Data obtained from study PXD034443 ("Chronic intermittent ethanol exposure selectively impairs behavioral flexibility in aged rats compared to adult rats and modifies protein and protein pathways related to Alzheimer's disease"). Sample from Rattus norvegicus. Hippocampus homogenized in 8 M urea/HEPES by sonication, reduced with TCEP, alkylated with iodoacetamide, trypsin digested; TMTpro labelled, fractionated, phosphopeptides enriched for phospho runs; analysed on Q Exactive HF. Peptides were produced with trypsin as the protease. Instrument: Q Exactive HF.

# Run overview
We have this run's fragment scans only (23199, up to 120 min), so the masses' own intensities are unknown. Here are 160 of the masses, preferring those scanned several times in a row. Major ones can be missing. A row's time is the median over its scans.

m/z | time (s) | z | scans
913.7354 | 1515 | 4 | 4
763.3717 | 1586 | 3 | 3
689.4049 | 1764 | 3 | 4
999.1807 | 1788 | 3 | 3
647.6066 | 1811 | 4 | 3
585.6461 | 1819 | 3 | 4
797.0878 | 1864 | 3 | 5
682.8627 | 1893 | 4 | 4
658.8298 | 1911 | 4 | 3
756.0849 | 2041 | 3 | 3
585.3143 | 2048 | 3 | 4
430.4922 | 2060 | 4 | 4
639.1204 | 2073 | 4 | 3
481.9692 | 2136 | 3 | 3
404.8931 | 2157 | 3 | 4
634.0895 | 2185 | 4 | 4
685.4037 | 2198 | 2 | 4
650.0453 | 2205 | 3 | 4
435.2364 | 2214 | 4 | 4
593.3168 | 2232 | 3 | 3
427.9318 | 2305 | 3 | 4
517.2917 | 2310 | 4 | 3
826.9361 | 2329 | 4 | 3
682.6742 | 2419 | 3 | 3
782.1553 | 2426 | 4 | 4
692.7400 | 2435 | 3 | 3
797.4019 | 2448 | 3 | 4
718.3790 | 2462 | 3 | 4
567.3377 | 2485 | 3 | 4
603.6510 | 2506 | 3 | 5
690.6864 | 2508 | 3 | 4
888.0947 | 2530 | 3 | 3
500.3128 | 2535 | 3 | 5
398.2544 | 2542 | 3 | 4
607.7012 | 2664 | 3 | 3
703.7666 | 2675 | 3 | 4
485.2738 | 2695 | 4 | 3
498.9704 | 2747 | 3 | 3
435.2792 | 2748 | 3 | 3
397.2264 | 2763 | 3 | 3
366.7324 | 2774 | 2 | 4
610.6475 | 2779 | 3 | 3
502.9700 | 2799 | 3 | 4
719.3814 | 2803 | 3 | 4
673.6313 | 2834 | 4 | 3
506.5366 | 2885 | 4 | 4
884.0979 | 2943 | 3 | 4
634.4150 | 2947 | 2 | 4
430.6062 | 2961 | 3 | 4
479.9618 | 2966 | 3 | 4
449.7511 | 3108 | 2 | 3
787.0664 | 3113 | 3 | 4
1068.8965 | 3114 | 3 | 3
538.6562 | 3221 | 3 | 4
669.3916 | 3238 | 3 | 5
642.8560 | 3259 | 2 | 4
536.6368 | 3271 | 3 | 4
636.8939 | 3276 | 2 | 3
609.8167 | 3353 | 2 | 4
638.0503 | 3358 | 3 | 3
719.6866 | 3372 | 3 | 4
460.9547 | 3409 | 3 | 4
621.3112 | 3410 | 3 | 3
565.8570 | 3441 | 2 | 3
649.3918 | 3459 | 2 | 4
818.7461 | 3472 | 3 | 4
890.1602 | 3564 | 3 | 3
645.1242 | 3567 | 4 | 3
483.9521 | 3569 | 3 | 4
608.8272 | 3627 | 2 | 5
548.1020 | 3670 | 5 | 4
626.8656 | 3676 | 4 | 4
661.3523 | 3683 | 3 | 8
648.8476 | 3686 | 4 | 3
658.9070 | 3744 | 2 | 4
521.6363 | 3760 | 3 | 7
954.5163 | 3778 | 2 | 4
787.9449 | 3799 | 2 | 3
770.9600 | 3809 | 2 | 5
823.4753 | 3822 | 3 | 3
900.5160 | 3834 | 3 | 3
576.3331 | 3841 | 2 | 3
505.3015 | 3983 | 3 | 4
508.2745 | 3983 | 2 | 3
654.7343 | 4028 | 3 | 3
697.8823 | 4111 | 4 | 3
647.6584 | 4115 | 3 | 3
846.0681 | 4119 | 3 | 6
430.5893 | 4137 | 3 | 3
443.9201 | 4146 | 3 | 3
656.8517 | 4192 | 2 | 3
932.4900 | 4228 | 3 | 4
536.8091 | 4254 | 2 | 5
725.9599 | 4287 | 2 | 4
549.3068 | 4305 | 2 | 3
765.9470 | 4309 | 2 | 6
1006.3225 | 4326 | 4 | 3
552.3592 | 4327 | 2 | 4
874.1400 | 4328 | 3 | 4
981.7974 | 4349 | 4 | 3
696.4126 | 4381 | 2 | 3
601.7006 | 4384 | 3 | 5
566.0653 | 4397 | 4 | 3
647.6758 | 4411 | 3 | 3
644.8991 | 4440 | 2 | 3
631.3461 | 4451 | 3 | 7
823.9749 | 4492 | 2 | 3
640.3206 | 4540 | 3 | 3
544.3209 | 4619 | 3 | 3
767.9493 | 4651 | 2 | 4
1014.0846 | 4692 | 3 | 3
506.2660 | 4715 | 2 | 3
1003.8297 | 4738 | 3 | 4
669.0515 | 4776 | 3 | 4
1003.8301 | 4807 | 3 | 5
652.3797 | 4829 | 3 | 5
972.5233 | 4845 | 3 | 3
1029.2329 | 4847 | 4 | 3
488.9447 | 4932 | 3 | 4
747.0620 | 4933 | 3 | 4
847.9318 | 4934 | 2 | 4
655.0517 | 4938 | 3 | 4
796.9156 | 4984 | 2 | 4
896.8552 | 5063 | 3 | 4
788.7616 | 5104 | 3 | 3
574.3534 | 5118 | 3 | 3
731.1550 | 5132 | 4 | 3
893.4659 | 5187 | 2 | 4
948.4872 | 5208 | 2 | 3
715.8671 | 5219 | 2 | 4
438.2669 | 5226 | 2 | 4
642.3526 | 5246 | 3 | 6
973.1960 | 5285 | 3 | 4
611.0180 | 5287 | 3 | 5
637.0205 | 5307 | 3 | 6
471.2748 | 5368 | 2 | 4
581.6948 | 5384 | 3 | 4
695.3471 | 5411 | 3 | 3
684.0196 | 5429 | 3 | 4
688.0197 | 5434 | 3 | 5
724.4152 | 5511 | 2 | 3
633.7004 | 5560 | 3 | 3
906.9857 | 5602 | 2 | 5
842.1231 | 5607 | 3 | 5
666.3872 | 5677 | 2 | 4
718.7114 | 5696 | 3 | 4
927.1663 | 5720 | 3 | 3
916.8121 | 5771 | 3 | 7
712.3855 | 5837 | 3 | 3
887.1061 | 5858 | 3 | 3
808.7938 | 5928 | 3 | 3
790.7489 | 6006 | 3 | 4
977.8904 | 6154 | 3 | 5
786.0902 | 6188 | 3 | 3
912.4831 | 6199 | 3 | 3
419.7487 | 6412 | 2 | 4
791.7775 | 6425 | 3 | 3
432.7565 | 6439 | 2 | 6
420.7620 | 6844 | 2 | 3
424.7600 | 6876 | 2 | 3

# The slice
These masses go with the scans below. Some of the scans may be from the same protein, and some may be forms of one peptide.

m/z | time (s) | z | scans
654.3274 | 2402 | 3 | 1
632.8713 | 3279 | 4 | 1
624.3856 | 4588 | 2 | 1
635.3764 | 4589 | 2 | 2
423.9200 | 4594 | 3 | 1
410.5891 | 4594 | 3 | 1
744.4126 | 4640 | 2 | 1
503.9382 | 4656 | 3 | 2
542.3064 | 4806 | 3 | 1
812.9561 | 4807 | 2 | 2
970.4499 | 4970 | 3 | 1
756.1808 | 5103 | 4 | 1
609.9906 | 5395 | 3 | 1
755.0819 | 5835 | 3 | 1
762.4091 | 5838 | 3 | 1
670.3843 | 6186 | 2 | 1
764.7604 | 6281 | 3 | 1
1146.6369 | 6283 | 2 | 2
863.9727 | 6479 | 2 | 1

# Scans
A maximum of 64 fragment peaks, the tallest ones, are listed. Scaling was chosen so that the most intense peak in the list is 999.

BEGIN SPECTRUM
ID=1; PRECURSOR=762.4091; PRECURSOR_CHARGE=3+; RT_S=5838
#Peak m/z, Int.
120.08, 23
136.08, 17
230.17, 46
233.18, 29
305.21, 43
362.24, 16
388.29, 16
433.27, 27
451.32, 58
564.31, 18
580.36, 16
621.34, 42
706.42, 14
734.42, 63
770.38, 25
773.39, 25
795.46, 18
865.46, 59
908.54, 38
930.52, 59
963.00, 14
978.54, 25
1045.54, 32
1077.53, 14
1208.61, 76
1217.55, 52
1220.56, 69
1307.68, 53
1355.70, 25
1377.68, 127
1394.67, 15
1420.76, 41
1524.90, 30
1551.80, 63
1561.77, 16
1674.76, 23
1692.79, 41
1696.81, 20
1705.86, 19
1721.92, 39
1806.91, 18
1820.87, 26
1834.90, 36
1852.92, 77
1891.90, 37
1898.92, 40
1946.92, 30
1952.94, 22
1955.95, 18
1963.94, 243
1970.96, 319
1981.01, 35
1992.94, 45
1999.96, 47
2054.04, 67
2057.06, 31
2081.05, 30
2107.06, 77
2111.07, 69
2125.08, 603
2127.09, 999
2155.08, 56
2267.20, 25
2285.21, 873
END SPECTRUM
Shortlist:
1) [TMTpro]-GAMGIMLVYDITNEK[TMTpro], carrying a sodium ion in place of a proton (+21.982 Da) at an undetermined site: probable
Fragment matches:
| m/z | ion |
|---|---|
| 2285.21 | prec |
| 1377.68 | b10 |
| 1208.61 | y7 |
| 1551.80 | y10 |
| 734.42 | b5 |
| 865.46 | b6 |
| 451.32 | y1 |
| 1307.68 | y8 |
| 305.21 | tag ion |
| 621.34 | b4 |
| 1420.76 | y9 |
| 1721.92 | y12 |
| 908.54 | y5 |
| 1834.90 | b14 |
| 1045.54 | y6 |
| 433.27 | b2 |
| 978.54 | b7 |
| 1705.86 | b13 |
| 1806.91 | a14 |
| 564.31 | b3 |
| 795.46 | y4 |
| 136.08 | immonium Y |
| 362.24 | b1 |
| 580.36 | y2 |
| 706.42 | a5 |

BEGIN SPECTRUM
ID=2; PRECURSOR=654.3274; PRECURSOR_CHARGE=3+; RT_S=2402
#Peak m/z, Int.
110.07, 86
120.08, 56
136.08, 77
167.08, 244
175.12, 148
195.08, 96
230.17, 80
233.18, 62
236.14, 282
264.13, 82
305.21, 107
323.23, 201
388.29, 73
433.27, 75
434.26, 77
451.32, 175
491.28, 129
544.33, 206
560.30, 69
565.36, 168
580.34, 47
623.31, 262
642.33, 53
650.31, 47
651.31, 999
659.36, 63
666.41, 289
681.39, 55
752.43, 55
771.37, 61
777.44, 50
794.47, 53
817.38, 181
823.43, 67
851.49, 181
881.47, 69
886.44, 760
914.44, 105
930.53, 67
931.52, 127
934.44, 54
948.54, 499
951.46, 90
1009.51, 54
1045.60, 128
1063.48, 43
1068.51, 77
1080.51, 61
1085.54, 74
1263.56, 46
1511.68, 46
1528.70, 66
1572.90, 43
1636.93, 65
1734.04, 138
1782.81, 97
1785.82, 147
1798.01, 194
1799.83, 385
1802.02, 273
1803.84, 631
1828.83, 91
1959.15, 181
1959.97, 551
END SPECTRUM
Shortlist:
1) [TMTpro]-QFTAEEYEDVNRR: probable
Fragment matches:
| m/z | ion |
|---|---|
| 544.33 | y4 |
| 175.12 | y1 |
| 305.21 | tag ion |
| 951.46 | y7 |
| 136.08 | immonium Y |
| 433.27 | b1 |
| 881.47 | b5 |
| 1528.70 | y12 |
| 659.36 | y5 |
| 771.37 | y6-NH3 |
| 1080.51 | y8 |
| 120.08 | immonium F |
| 681.39 | b3 |
| 752.43 | b4 |
| 934.44 | y7-NH3 |
| 642.33 | y5-NH3 |
| 580.34 | b2 |
| 1511.68 | y12-NH3 |
| 1263.56 | y10-NH3 |
| 1063.48 | y8-NH3 |

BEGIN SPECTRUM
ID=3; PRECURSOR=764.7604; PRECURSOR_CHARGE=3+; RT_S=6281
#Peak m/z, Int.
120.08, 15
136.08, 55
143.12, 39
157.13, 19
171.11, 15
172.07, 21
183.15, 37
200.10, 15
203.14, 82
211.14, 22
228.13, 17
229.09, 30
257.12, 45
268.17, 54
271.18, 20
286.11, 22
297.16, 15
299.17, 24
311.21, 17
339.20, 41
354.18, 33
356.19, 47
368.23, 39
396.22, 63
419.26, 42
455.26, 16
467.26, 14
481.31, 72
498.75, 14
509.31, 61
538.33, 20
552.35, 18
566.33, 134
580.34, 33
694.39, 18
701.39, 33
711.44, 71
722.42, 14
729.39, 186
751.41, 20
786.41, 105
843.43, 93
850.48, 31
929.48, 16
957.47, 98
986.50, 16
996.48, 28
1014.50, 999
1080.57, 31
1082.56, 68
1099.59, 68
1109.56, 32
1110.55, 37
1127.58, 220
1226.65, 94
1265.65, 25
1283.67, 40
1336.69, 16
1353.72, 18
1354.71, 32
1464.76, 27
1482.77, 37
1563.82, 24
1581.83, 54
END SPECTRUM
Shortlist:
1) [TMTpro]-NFYGGNGIVGAQVPLGAGIAL: secure
Fragment matches:
| m/z | ion |
|---|---|
| 1014.50 | b7 |
| 1127.58 | b8 |
| 729.39 | b3 |
| 566.33 | b2 |
| 786.41 | b4 |
| 957.47 | b6 |
| 1226.65 | b9 |
| 843.43 | b5 |
| 203.14 | y2 |
| 711.44 | y8 |
| 1099.59 | a8 |
| 396.22 | internal AQVP |
| 509.31 | internal PLGAGI |
| 136.08 | immonium Y |
| 1581.83 | b13 |
| 268.17 | internal PLG |
| 356.19 | internal VGAQ |
| 257.12 | internal GAQ |
| 419.26 | b1 |
| 339.20 | internal PLGA |
| 1283.67 | b10 |
| 143.12 | internal GI-CO |
| 1110.55 | b8-NH3 |
| 1482.77 | b12 |
| 183.15 | internal PL-CO |
| 701.39 | a3 |
| 1354.71 | b11 |
| 1109.56 | b8-H2O |
| 229.09 | internal GGN |
| 996.48 | b7-H2O |
| 1464.76 | b12-H2O |
| 1265.65 | b10-H2O |
| 1563.82 | b13-H2O |
| 299.17 | internal AQV |
| 211.14 | internal PL |
| 286.11 | internal GGNG |
| 172.07 | internal GN |
| 538.33 | a2 |
| 228.13 | internal QV |
| 986.50 | a7 |
| 929.48 | a6 |
| 1336.69 | b11-H2O |
| 171.11 | internal GI |
| 120.08 | immonium F |
| 200.10 | internal AQ |

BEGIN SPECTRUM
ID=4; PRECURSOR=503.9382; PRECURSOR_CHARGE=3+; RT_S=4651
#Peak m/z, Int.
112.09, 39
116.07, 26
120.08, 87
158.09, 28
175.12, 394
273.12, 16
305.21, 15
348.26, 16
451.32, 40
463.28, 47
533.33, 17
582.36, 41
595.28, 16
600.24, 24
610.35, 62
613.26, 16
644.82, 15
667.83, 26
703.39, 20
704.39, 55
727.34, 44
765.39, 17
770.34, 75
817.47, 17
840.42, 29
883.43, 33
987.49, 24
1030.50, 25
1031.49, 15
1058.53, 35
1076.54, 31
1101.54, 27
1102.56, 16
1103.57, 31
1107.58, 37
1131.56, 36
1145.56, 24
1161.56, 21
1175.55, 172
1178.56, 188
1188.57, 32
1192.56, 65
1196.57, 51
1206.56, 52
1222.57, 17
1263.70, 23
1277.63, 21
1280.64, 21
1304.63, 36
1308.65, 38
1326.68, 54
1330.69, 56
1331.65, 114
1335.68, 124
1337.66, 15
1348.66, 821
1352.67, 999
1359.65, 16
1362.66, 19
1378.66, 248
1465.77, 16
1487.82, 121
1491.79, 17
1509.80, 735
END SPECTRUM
Shortlist: unassigned

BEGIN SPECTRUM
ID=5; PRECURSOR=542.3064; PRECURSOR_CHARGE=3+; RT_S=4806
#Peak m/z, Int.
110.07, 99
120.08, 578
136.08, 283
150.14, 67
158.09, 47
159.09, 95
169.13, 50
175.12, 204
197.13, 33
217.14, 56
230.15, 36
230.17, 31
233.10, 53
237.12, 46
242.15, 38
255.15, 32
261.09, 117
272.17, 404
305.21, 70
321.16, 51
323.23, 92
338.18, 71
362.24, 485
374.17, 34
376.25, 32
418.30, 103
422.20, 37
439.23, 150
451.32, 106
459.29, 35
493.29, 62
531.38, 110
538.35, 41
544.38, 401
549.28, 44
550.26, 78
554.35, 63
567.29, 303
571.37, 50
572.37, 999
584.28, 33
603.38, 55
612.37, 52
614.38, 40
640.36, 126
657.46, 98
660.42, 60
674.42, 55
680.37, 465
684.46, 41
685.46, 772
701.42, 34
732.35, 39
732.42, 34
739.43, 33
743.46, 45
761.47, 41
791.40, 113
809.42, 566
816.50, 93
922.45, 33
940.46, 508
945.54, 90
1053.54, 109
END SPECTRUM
Shortlist:
1) [TMTpro]-GPILMELQTYR: secure
Fragment matches:
| m/z | ion |
|---|---|
| 572.37 | b3 |
| 685.46 | b4 |
| 809.42 | y6 |
| 940.46 | y7 |
| 362.24 | b1 |
| 680.37 | y5 |
| 544.38 | a3 |
| 567.29 | y4 |
| 136.08 | immonium Y |
| 175.12 | y1 |
| 439.23 | y3 |
| 261.09 | internal ME |
| 791.40 | y6-H2O |
| 1053.54 | y8 |
| 657.46 | a4 |
| 816.50 | b5 |
| 945.54 | b6 |
| 550.26 | y4-NH3 |
| 338.18 | y2 |
| 305.21 | tag ion |
| 233.10 | internal ME-CO |
| 321.16 | y2-NH3 |
| 158.09 | y1-NH3 |
| 549.28 | y4-H2O |
| 242.15 | internal LQ |
| 422.20 | y3-NH3 |
| 459.29 | b2 |
| 374.17 | internal LME |
| 922.45 | y7-H2O |

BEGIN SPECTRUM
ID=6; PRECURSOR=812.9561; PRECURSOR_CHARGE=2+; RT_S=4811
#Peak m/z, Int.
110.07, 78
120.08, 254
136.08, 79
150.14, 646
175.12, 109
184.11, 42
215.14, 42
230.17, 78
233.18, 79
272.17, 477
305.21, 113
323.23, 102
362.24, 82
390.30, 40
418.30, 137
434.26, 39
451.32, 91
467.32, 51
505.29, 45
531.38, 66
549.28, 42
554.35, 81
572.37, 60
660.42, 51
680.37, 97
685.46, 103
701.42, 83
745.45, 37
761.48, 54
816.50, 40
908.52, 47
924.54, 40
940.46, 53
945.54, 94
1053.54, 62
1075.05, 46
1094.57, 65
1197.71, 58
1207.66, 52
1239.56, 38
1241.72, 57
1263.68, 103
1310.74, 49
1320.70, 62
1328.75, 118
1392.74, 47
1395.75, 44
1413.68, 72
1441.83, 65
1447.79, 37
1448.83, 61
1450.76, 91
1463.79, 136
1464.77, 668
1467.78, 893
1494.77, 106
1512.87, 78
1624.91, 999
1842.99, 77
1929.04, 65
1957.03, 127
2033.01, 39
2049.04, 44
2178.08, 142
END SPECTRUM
Same neutral mass as scan 5, at another charge and at about the same time. Recurring here: that scan's b3, b4, b5, b6, y1, y5, y7 and y8.
Shortlist:
1) [TMTpro]-GPILMELQTYR: probable
Fragment matches:
| m/z | ion |
|---|---|
| 1624.91 | prec |
| 305.21 | tag ion |
| 175.12 | y1 |
| 1263.68 | y10 |
| 685.46 | b4 |
| 680.37 | y5 |
| 945.54 | b6 |
| 362.24 | b1 |
| 136.08 | immonium Y |
| 1053.54 | y8 |
| 572.37 | b3 |
| 940.46 | y7 |
| 549.28 | y4-H2O |
| 816.50 | b5 |

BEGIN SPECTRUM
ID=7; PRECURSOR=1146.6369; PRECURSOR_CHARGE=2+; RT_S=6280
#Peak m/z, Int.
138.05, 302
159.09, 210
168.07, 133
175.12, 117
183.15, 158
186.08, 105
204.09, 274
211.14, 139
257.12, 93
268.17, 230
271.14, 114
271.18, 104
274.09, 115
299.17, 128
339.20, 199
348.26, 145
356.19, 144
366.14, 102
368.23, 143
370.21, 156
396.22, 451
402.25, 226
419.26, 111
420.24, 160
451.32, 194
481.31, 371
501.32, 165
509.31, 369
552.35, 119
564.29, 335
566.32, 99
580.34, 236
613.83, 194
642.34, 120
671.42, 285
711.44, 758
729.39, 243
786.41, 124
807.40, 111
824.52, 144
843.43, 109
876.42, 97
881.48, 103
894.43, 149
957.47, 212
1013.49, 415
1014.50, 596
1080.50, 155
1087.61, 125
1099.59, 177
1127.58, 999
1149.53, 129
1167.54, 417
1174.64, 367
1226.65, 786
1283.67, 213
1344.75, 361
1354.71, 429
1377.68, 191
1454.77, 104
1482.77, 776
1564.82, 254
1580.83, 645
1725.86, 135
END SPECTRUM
Same neutral mass as scan 3, in a different charge state and at about the same time. The peaks in common include that scan's b6, b7, b8, b9, b10, b11, b12 and y8.
Shortlist:
1) [TMTpro]-NFYGGNGIVGAQVPLGAGIAL: secure
Fragment matches:
| m/z | ion |
|---|---|
| 1127.58 | b8 |
| 1226.65 | b9 |
| 1482.77 | b12 |
| 711.44 | y8 |
| 1014.50 | b7 |
| 396.22 | internal AQVP |
| 1354.71 | b11 |
| 509.31 | internal PLGAGI |
| 729.39 | b3 |
| 268.17 | internal PLG |
| 1283.67 | b10 |
| 957.47 | b6 |
| 339.20 | internal PLGA |
| 1099.59 | a8 |
| 356.19 | internal VGAQ |
| 299.17 | internal AQV |
| 786.41 | b4 |
| 419.26 | b1 |
| 843.43 | b5 |
| 1454.77 | a12 |
| 566.32 | b2 |
| 257.12 | internal GAQ |

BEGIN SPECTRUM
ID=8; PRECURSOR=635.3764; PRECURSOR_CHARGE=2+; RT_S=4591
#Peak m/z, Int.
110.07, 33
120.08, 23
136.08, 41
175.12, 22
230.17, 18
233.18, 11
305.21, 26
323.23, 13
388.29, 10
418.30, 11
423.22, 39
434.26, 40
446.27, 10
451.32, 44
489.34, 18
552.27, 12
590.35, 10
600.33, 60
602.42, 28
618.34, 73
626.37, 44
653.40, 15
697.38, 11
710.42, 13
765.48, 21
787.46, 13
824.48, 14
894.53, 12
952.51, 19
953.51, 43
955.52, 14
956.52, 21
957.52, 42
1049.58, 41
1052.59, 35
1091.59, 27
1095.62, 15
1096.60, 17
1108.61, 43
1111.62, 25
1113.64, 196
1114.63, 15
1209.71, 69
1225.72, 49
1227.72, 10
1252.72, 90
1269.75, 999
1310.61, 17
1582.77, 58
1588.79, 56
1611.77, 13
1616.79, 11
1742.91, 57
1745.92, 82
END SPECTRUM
Shortlist:
1) [TMTpro]-AILAELTGR with a sodium ion in place of a proton (+21.982 Da) (unlocalised): uncertain
Fragment matches:
| m/z | ion |
|---|---|
| 1269.75 | prec |
| 626.37 | prec-H2O(2+) |
| 602.42 | b3 |
| 305.21 | tag ion |
| 175.12 | y1 |
| 489.34 | b2 |
| 824.48 | b5 |
| 446.27 | y4 |

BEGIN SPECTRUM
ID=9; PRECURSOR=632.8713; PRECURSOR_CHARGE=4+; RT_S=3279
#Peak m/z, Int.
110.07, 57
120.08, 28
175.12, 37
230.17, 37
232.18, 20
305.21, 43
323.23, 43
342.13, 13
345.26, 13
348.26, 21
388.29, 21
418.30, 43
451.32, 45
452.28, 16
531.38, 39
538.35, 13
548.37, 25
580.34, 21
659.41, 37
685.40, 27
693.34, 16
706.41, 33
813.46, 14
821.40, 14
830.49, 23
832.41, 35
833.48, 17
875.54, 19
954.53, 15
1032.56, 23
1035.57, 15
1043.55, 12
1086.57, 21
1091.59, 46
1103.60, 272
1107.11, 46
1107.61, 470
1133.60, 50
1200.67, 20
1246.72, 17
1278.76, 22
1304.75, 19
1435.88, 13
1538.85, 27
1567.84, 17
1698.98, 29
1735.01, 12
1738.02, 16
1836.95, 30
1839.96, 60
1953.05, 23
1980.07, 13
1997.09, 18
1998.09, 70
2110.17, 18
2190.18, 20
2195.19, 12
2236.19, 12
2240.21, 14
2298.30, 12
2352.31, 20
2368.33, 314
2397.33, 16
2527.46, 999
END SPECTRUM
Shortlist:
1) [TMTpro]-LLPSDFDK[TMTpro]EGNRPK[TMTpro]: probable
Fragment matches:
| m/z | ion |
|---|---|
| 1998.09 | y12 |
| 451.32 | y1 |
| 305.21 | tag ion |
| 418.30 | b1 |
| 531.38 | b2 |
| 1698.98 | y9 |
| 120.08 | immonium F |
| 548.37 | y2 |
| 830.49 | b5 |
| 875.54 | y5 |
| 1980.07 | y12-H2O |

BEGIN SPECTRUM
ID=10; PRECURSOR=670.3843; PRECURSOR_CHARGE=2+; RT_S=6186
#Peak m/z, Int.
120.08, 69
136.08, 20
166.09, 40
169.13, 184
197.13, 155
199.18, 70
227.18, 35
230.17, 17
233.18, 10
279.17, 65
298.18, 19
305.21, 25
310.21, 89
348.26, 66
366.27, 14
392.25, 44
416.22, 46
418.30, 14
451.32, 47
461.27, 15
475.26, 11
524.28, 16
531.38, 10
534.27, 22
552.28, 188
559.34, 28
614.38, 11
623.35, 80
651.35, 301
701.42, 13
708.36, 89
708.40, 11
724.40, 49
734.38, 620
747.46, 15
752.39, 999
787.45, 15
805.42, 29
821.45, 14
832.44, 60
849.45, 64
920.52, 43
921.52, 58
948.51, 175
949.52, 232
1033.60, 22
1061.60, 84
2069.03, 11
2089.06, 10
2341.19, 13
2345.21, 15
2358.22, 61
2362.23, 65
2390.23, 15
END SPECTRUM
Shortlist:
1) [TMTpro]-SC[Carbamidomethyl]VTPVLLF: secure
Fragment matches:
| m/z | ion |
|---|---|
| 752.39 | b4 |
| 734.38 | b4-H2O |
| 651.35 | b3 |
| 552.28 | b2 |
| 169.13 | internal PV-CO |
| 948.51 | b6 |
| 197.13 | internal PV |
| 310.21 | internal PVL |
| 1061.60 | b7 |
| 623.35 | a3 |
| 199.18 | internal LL-CO |
| 120.08 | immonium F |
| 279.17 | y2 |
| 849.45 | b5 |
| 724.40 | a4 |
| 392.25 | b1 |
| 920.52 | a6 |
| 166.09 | y1 |
| 227.18 | internal LL |
| 305.21 | tag ion |
| 534.27 | b2-H2O |
| 1033.60 | a7 |
| 298.18 | internal VTP |
| 524.28 | a2 |
| 821.45 | a5 |

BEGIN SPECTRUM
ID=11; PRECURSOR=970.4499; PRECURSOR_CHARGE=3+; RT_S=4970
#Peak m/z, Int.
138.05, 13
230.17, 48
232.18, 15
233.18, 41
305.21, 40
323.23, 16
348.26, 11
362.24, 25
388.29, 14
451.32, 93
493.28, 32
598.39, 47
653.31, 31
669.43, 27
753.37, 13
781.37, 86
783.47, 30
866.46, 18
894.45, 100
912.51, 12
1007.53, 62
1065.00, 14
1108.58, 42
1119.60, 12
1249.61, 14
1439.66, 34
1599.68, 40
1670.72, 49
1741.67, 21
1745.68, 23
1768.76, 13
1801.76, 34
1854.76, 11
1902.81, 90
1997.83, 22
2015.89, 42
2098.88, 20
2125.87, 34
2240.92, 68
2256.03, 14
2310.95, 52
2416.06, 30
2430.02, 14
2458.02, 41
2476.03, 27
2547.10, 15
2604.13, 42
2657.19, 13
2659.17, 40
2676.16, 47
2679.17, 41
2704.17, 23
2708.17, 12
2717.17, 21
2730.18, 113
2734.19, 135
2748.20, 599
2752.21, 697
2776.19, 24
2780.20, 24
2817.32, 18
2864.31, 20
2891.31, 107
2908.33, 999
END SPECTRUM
Shortlist: not identified

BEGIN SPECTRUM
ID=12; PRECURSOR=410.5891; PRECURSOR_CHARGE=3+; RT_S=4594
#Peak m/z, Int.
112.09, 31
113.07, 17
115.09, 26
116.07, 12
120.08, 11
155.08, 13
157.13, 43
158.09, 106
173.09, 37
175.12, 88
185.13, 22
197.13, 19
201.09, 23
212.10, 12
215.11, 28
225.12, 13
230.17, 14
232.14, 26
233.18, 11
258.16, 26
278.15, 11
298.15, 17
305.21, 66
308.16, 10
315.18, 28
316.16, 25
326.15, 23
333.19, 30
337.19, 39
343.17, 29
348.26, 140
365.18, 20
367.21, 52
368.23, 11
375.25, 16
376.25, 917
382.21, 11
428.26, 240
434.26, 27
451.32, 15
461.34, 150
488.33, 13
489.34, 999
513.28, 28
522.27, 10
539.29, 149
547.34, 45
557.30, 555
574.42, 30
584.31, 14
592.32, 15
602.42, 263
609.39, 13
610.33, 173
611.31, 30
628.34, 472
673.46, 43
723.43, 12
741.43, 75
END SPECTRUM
Shortlist:
1) [TMTpro]-AILAELT[Dehydrated]GR: outside chance
2) [TMTpro]-AILAE[Dehydrated]LTGR: outside chance
Fragment matches for the first candidate:
| m/z | ion |
|---|---|
| 489.34 | b2 |
| 376.25 | b1 |
| 557.30 | y5 |
| 628.34 | y6 |
| 602.42 | b3 |
| 428.26 | y4 |
| 610.33 | y6-H2O |
| 461.34 | a2 |
| 539.29 | y5-H2O |
| 348.26 | a1 |
| 158.09 | y3(2+) |
| 175.12 | y1 |
| 741.43 | y7 |
| 305.21 | tag ion |
| 157.13 | internal LA-CO |
| 673.46 | b4 |
| 173.09 | internal AE-CO |
| 112.09 | immonium R-NH3 |
| 574.42 | a3 |
| 611.31 | y6-NH3 |
| 315.18 | y3 |
| 215.11 | y2-NH3 |
| 232.14 | y2 |
| 201.09 | internal AE |
| 185.13 | internal LA |
| 197.13 | internal LT[Dehydrated] |
| 298.15 | y3-NH3 |

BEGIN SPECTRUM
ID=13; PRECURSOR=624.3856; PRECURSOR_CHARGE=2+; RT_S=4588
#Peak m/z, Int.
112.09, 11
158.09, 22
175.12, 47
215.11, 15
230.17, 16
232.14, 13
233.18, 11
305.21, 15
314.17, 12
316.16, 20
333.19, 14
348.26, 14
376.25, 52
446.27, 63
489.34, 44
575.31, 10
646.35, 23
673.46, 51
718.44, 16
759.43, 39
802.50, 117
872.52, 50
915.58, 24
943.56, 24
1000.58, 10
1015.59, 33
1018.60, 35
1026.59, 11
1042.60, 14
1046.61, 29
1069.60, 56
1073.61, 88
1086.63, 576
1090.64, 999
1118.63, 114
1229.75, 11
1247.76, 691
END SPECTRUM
Shortlist:
1) [TMTpro]-AILAELTGR: secure
Fragment matches:
| m/z | ion |
|---|---|
| 1247.76 | prec |
| 802.50 | b5 |
| 446.27 | y4 |
| 376.25 | b1 |
| 673.46 | b4 |
| 872.52 | y8 |
| 175.12 | y1 |
| 489.34 | b2 |
| 759.43 | y7 |
| 915.58 | b6 |
| 646.35 | y6 |
| 158.09 | y1-NH3 |
| 316.16 | y3-NH3 |
| 305.21 | tag ion |
| 215.11 | y2-NH3 |
| 348.26 | a1 |
| 333.19 | y3 |
| 232.14 | y2 |
| 112.09 | immonium R-NH3 |
| 575.31 | y5 |

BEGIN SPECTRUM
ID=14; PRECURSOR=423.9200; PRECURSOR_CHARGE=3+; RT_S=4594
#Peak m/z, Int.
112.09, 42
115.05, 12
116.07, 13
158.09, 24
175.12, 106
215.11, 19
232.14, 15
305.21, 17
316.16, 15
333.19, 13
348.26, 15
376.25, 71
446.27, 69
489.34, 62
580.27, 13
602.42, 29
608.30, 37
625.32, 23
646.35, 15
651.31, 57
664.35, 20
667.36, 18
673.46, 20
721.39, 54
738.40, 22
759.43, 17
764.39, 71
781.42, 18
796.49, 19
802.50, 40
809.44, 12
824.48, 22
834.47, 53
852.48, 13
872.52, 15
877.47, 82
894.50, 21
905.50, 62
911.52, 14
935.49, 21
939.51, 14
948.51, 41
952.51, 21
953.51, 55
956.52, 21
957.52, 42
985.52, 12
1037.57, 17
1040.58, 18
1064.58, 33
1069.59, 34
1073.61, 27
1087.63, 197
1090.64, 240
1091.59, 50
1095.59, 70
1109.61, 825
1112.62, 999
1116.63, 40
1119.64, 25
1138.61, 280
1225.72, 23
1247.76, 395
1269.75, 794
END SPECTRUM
Shortlist:
1) [TMTpro]-AILAELTGR and a sodium ion in place of a proton (+21.982 Da), position not fixed by the fragments: uncertain
Fragment matches:
| m/z | ion |
|---|---|
| 1269.75 | prec |
| 175.12 | y1 |
| 877.47 | y8-NH3 |
| 376.25 | b1 |
| 764.39 | y7-NH3 |
| 446.27 | y4 |
| 489.34 | b2 |
| 651.31 | y6-NH3 |
| 112.09 | immonium R-NH3 |
| 602.42 | b3 |
| 158.09 | y1-NH3 |
| 824.48 | b5 |
| 894.50 | y8 |
| 673.46 | b4 |
| 796.49 | a5 |
| 215.11 | y2-NH3 |
| 781.42 | y7 |
| 305.21 | tag ion |
| 348.26 | a1 |
| 232.14 | y2 |
| 316.16 | y3-NH3 |
| 333.19 | y3 |
| 580.27 | y5-NH3 |

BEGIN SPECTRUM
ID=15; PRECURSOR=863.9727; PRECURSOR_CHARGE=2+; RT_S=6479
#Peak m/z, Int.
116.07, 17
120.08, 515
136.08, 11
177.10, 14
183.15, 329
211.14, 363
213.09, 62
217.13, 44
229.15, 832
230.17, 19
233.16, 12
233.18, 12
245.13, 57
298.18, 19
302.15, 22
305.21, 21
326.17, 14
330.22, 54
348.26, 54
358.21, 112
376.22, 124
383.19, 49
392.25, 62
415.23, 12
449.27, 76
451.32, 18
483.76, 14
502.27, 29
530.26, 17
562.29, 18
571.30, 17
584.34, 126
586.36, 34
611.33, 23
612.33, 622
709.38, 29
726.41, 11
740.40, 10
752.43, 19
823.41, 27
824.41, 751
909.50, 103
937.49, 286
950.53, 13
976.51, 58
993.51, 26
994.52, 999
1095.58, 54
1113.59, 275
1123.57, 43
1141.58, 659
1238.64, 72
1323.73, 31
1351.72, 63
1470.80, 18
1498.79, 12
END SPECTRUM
Shortlist:
1) [TMTpro]-SGYPDIGFPLFPL: secure
Fragment matches:
| m/z | ion |
|---|---|
| 994.52 | b7 |
| 229.15 | y2 |
| 824.41 | b5 |
| 1141.58 | b8 |
| 612.33 | b3 |
| 120.08 | immonium F |
| 211.14 | y2-H2O |
| 937.49 | b6 |
| 1113.59 | a8 |
| 584.34 | a3 |
| 376.22 | y3 |
| 358.21 | y3-H2O |
| 909.50 | a6 |
| 449.27 | b2 |
| 1238.64 | b9 |
| 1351.72 | b10 |
| 392.25 | b1 |
| 213.09 | internal PD |
| 976.51 | b7-H2O |
| 245.13 | internal FP |
| 383.19 | internal PDIG |
| 217.13 | internal FP-CO |
| 1123.57 | b8-H2O |
| 586.36 | y5 |
| 1323.73 | a10 |
| 709.38 | b4 |
| 302.15 | internal GFP |
| 305.21 | tag ion |
| 1470.80 | a11 |
| 530.26 | internal PDIGF |
| 326.17 | internal PDI |
| 1498.79 | b11 |
| 415.23 | internal IGFP |
| 136.08 | immonium Y |

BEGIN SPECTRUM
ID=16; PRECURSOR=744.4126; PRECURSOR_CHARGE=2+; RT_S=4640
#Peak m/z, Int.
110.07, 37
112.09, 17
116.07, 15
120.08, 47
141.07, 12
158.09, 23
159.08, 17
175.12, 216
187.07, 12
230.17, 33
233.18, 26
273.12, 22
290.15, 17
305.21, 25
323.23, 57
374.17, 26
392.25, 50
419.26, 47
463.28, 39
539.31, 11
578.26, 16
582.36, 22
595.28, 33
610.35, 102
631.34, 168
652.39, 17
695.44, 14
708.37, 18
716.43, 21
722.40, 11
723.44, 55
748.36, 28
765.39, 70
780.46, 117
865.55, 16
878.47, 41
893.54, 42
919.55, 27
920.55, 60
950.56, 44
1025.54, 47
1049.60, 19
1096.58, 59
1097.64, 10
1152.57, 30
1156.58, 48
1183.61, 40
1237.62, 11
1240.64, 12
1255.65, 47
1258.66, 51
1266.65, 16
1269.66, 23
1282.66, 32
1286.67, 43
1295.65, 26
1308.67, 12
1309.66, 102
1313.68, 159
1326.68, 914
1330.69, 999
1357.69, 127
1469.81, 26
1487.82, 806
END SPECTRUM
Shortlist:
1) [TMTpro]-SAFIGIGFTDR: secure
Fragment matches:
| m/z | ion |
|---|---|
| 1487.82 | prec |
| 175.12 | y1 |
| 780.46 | b5 |
| 610.35 | b3 |
| 765.39 | y7 |
| 1096.58 | y10 |
| 723.44 | b4 |
| 392.25 | b1 |
| 120.08 | immonium F |
| 1025.54 | y9 |
| 950.56 | b7 |
| 893.54 | b6 |
| 878.47 | y8 |
| 463.28 | b2 |
| 595.28 | y5 |
| 748.36 | y7-NH3 |
| 374.17 | y3-NH3 |
| 305.21 | tag ion |
| 158.09 | y1-NH3 |
| 582.36 | a3 |
| 273.12 | y2-NH3 |
| 708.37 | y6 |
| 112.09 | immonium R-NH3 |
| 290.15 | y2 |
| 578.26 | y5-NH3 |
| 865.55 | a6 |
| 695.44 | a4 |

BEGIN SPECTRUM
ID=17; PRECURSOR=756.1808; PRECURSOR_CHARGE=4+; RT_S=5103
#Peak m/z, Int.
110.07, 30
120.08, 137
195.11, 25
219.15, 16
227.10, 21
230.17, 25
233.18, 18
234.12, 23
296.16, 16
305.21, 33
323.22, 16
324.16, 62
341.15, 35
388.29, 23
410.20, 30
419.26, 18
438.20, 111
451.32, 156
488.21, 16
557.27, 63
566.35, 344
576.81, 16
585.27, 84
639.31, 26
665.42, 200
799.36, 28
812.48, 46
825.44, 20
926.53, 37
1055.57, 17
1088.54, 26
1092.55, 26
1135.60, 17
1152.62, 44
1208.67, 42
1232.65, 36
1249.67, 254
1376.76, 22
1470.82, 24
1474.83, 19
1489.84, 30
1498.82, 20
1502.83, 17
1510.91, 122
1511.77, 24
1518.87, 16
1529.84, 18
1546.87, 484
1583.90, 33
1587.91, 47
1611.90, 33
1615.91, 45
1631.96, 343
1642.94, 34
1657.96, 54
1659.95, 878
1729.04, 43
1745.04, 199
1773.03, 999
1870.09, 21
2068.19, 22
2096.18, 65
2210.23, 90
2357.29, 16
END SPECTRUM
Shortlist:
1) [TMTpro]-NASTFINRPALGILPPENFVDK[TMTpro]: secure
Fragment matches:
| m/z | ion |
|---|---|
| 1773.03 | b14 |
| 1659.95 | b13 |
| 1546.87 | b12 |
| 566.35 | y2 |
| 1631.96 | a13 |
| 1249.67 | y8 |
| 665.42 | y3 |
| 1745.04 | a14 |
| 451.32 | y1 |
| 120.08 | immonium F |
| 438.20 | internal PPEN |
| 2210.23 | b18 |
| 585.27 | internal PPENF |
| 2096.18 | b17 |
| 324.16 | internal PPE |
| 812.48 | y4 |
| 1152.62 | y7 |
| 1208.67 | b8 |
| 926.53 | y5 |
| 1232.65 | y8-NH3 |
| 341.15 | internal PEN |
| 1642.94 | b13-NH3 |
| 305.21 | tag ion |
| 1489.84 | b11 |
| 195.11 | internal PP |
| 1376.76 | b10 |
| 2068.19 | a17 |
| 1870.09 | b15 |
| 227.10 | internal PE |
| 825.44 | b5 |
| 1529.84 | b12-NH3 |
| 419.26 | b1 |
| 1055.57 | y6 |
| 1135.60 | y7-NH3 |
| 1518.87 | a12 |
| 488.21 | internal PENF |
| 2357.29 | b19 |
| 576.81 | y7(2+) |

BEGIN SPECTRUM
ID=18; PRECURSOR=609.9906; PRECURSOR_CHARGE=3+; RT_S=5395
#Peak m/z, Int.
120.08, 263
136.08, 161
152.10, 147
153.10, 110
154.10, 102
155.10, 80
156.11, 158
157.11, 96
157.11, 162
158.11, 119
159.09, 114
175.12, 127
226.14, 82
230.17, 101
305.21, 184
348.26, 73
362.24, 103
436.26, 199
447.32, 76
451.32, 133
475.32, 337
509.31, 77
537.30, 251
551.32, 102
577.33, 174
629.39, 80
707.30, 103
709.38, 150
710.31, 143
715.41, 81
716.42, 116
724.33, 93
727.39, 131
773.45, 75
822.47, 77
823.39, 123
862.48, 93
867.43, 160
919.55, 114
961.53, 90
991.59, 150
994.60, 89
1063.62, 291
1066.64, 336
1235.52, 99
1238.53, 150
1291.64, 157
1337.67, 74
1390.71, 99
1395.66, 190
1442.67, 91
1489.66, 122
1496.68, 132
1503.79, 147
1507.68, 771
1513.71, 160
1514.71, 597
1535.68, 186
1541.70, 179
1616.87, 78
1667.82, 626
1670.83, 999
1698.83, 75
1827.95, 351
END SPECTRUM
Shortlist: unknown

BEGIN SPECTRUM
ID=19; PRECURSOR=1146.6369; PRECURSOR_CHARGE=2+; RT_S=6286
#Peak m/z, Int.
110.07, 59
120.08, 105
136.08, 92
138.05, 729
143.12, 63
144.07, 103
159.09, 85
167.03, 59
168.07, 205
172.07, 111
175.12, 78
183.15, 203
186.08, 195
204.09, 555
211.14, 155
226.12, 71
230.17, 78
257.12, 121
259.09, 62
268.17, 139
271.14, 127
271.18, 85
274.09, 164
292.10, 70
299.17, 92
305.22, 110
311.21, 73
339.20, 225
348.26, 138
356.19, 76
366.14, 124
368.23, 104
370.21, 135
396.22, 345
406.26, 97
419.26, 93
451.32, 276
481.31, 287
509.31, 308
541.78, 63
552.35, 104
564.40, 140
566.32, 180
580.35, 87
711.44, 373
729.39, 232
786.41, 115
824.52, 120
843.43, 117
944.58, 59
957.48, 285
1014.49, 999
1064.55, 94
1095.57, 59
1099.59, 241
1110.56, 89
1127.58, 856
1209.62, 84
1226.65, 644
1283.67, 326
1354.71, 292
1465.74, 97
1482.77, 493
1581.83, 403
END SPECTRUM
Same precursor as scan 7 and at about the same time. Shared peaks include scan 7's b6, b7, b8, b9, b10, b11, b12 and y8.
Shortlist:
1) [TMTpro]-NFYGGNGIVGAQVPLGAGIAL: secure
Fragment matches:
| m/z | ion |
|---|---|
| 1014.49 | b7 |
| 1127.58 | b8 |
| 1226.65 | b9 |
| 1482.77 | b12 |
| 1581.83 | b13 |
| 711.44 | y8 |
| 396.22 | internal AQVP |
| 1283.67 | b10 |
| 509.31 | internal PLGAGI |
| 1354.71 | b11 |
| 957.48 | b6 |
| 1099.59 | a8 |
| 729.39 | b3 |
| 339.20 | internal PLGA |
| 183.15 | internal PL-CO |
| 566.32 | b2 |
| 211.14 | internal PL |
| 268.17 | internal PLG |
| 257.12 | internal GAQ |
| 843.43 | b5 |
| 786.41 | b4 |
| 172.07 | internal GN |
| 305.22 | tag ion |
| 120.08 | immonium F |
| 1465.74 | b12-NH3 |
| 419.26 | b1 |
| 136.08 | immonium Y |
| 299.17 | internal AQV |
| 1110.56 | b8-NH3 |
| 1209.62 | b9-NH3 |
| 356.19 | internal VGAQ |

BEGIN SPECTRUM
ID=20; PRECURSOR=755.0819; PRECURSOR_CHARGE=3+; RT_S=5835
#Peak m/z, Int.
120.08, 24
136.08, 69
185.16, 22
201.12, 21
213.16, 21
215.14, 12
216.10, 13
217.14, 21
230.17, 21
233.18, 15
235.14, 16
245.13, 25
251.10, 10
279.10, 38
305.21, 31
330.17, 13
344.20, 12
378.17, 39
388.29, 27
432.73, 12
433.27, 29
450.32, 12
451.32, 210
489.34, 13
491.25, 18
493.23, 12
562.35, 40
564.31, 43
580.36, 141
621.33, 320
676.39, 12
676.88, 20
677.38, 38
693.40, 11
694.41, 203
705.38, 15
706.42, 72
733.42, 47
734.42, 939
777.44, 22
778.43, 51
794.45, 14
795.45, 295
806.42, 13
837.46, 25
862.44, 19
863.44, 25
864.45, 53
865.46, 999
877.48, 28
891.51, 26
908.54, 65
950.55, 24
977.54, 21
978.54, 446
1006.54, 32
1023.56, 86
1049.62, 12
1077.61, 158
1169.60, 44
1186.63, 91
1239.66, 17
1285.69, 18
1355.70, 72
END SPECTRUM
Compared with scan 1, the neutral mass is about 21.98 Da lighter. Shared peaks include scan 1's b4, b5, b6, b7, y1, y2, y4 and y5. Shifted by that mass: scan 1's b10 to 1355.70, y6 to 1023.56, y7 to 1186.63, y8 to 1285.69.
Shortlist:
1) [TMTpro]-GAMGIMLVYDITNEK[TMTpro]: secure
Fragment matches:
| m/z | ion |
|---|---|
| 865.46 | b6 |
| 734.42 | b5 |
| 978.54 | b7 |
| 621.33 | b4 |
| 795.45 | y4 |
| 451.32 | y1 |
| 694.41 | y3 |
| 1077.61 | b8 |
| 580.36 | y2 |
| 1186.63 | y7 |
| 1023.56 | y6 |
| 1355.70 | b10 |
| 706.42 | a5 |
| 136.08 | immonium Y |
| 908.54 | y5 |
| 778.43 | y4-NH3 |
| 1169.60 | y7-NH3 |
| 564.31 | b3 |
| 562.35 | y2-H2O |
| 378.17 | internal VYD |
| 279.10 | internal YD |
| 677.38 | y3-NH3 |
| 1006.54 | y6-NH3 |
| 305.21 | tag ion |
| 433.27 | b2 |
| 891.51 | y5-NH3 |
| 245.13 | internal IM |
| 837.46 | a6 |
| 950.55 | a7 |
| 777.44 | y4-H2O |
| 185.16 | internal LV-CO |
| 217.14 | internal IM-CO |
| 213.16 | internal LV |
| 491.25 | internal LVYD |
| 1285.69 | y8 |
| 330.17 | internal DIT |
| 216.10 | internal TN |
| 215.14 | internal IT |
| 676.39 | y3-H2O |
| 493.23 | internal YDIT |
| 344.20 | internal MLV |
| 1049.62 | a8 |
| 251.10 | internal YD-CO |

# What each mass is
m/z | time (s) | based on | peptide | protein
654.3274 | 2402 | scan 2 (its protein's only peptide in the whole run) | [TMTpro]-QFTAEEYEDVNRR | Atp11b (rests on one peptide)
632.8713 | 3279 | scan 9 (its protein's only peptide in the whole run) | [TMTpro]-LLPSDFDK[TMTpro]EGNRPK[TMTpro] | Sh3kbp1 (rests on one peptide)
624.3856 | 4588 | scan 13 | [TMTpro]-AILAELTGR | Pdha1
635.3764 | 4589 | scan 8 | [TMTpro]-AILAELTGR + a sodium ion in place of a proton (+21.982 Da) (site open) (only a guess) | Pdha1, if the peptide is right
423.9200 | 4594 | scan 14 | [TMTpro]-AILAELTGR + a sodium ion in place of a proton (+21.982 Da) (site open) (only a guess) | Pdha1, if the peptide is right
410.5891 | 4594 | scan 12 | [TMTpro]-AILAELT[Dehydrated]GR (only a guess) | Pdha1, if the peptide is right
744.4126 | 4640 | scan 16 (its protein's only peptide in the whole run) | [TMTpro]-SAFIGIGFTDR | Necap1 (rests on one peptide)
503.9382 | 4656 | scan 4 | no label | -
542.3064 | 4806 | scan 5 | [TMTpro]-GPILMELQTYR | Pdha1
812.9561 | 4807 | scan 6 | [TMTpro]-GPILMELQTYR | Pdha1
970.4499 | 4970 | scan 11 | no label | -
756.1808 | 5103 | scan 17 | [TMTpro]-NASTFINRPALGILPPENFVDK[TMTpro] | Abat
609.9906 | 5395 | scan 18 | no label | -
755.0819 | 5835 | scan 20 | [TMTpro]-GAMGIMLVYDITNEK[TMTpro] | Rab8b (or a close relative)
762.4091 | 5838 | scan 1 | [TMTpro]-GAMGIMLVYDITNEK[TMTpro] and a sodium ion in place of a proton (+21.982 Da), position not fixed by the fragments | Rab8b (or a close relative)
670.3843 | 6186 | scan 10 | [TMTpro]-SC[Carbamidomethyl]VTPVLLF | Gpr37
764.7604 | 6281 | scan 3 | [TMTpro]-NFYGGNGIVGAQVPLGAGIAL | Pdha1
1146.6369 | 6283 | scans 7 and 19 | [TMTpro]-NFYGGNGIVGAQVPLGAGIAL | Pdha1
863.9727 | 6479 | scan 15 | [TMTpro]-SGYPDIGFPLFPL | Ube2o

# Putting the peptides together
- Scans 3, 5, 6, 7, 13 and 19: 3 peptides of Pyruvate dehydrogenase E1 component subunit alpha, somatic form, mitochondrial (Pdha1, P26284). These scans cover residues 133-141, 159-179 and 278-288 of its 390 residues. Scans 8, 12 and 14 may belong here too.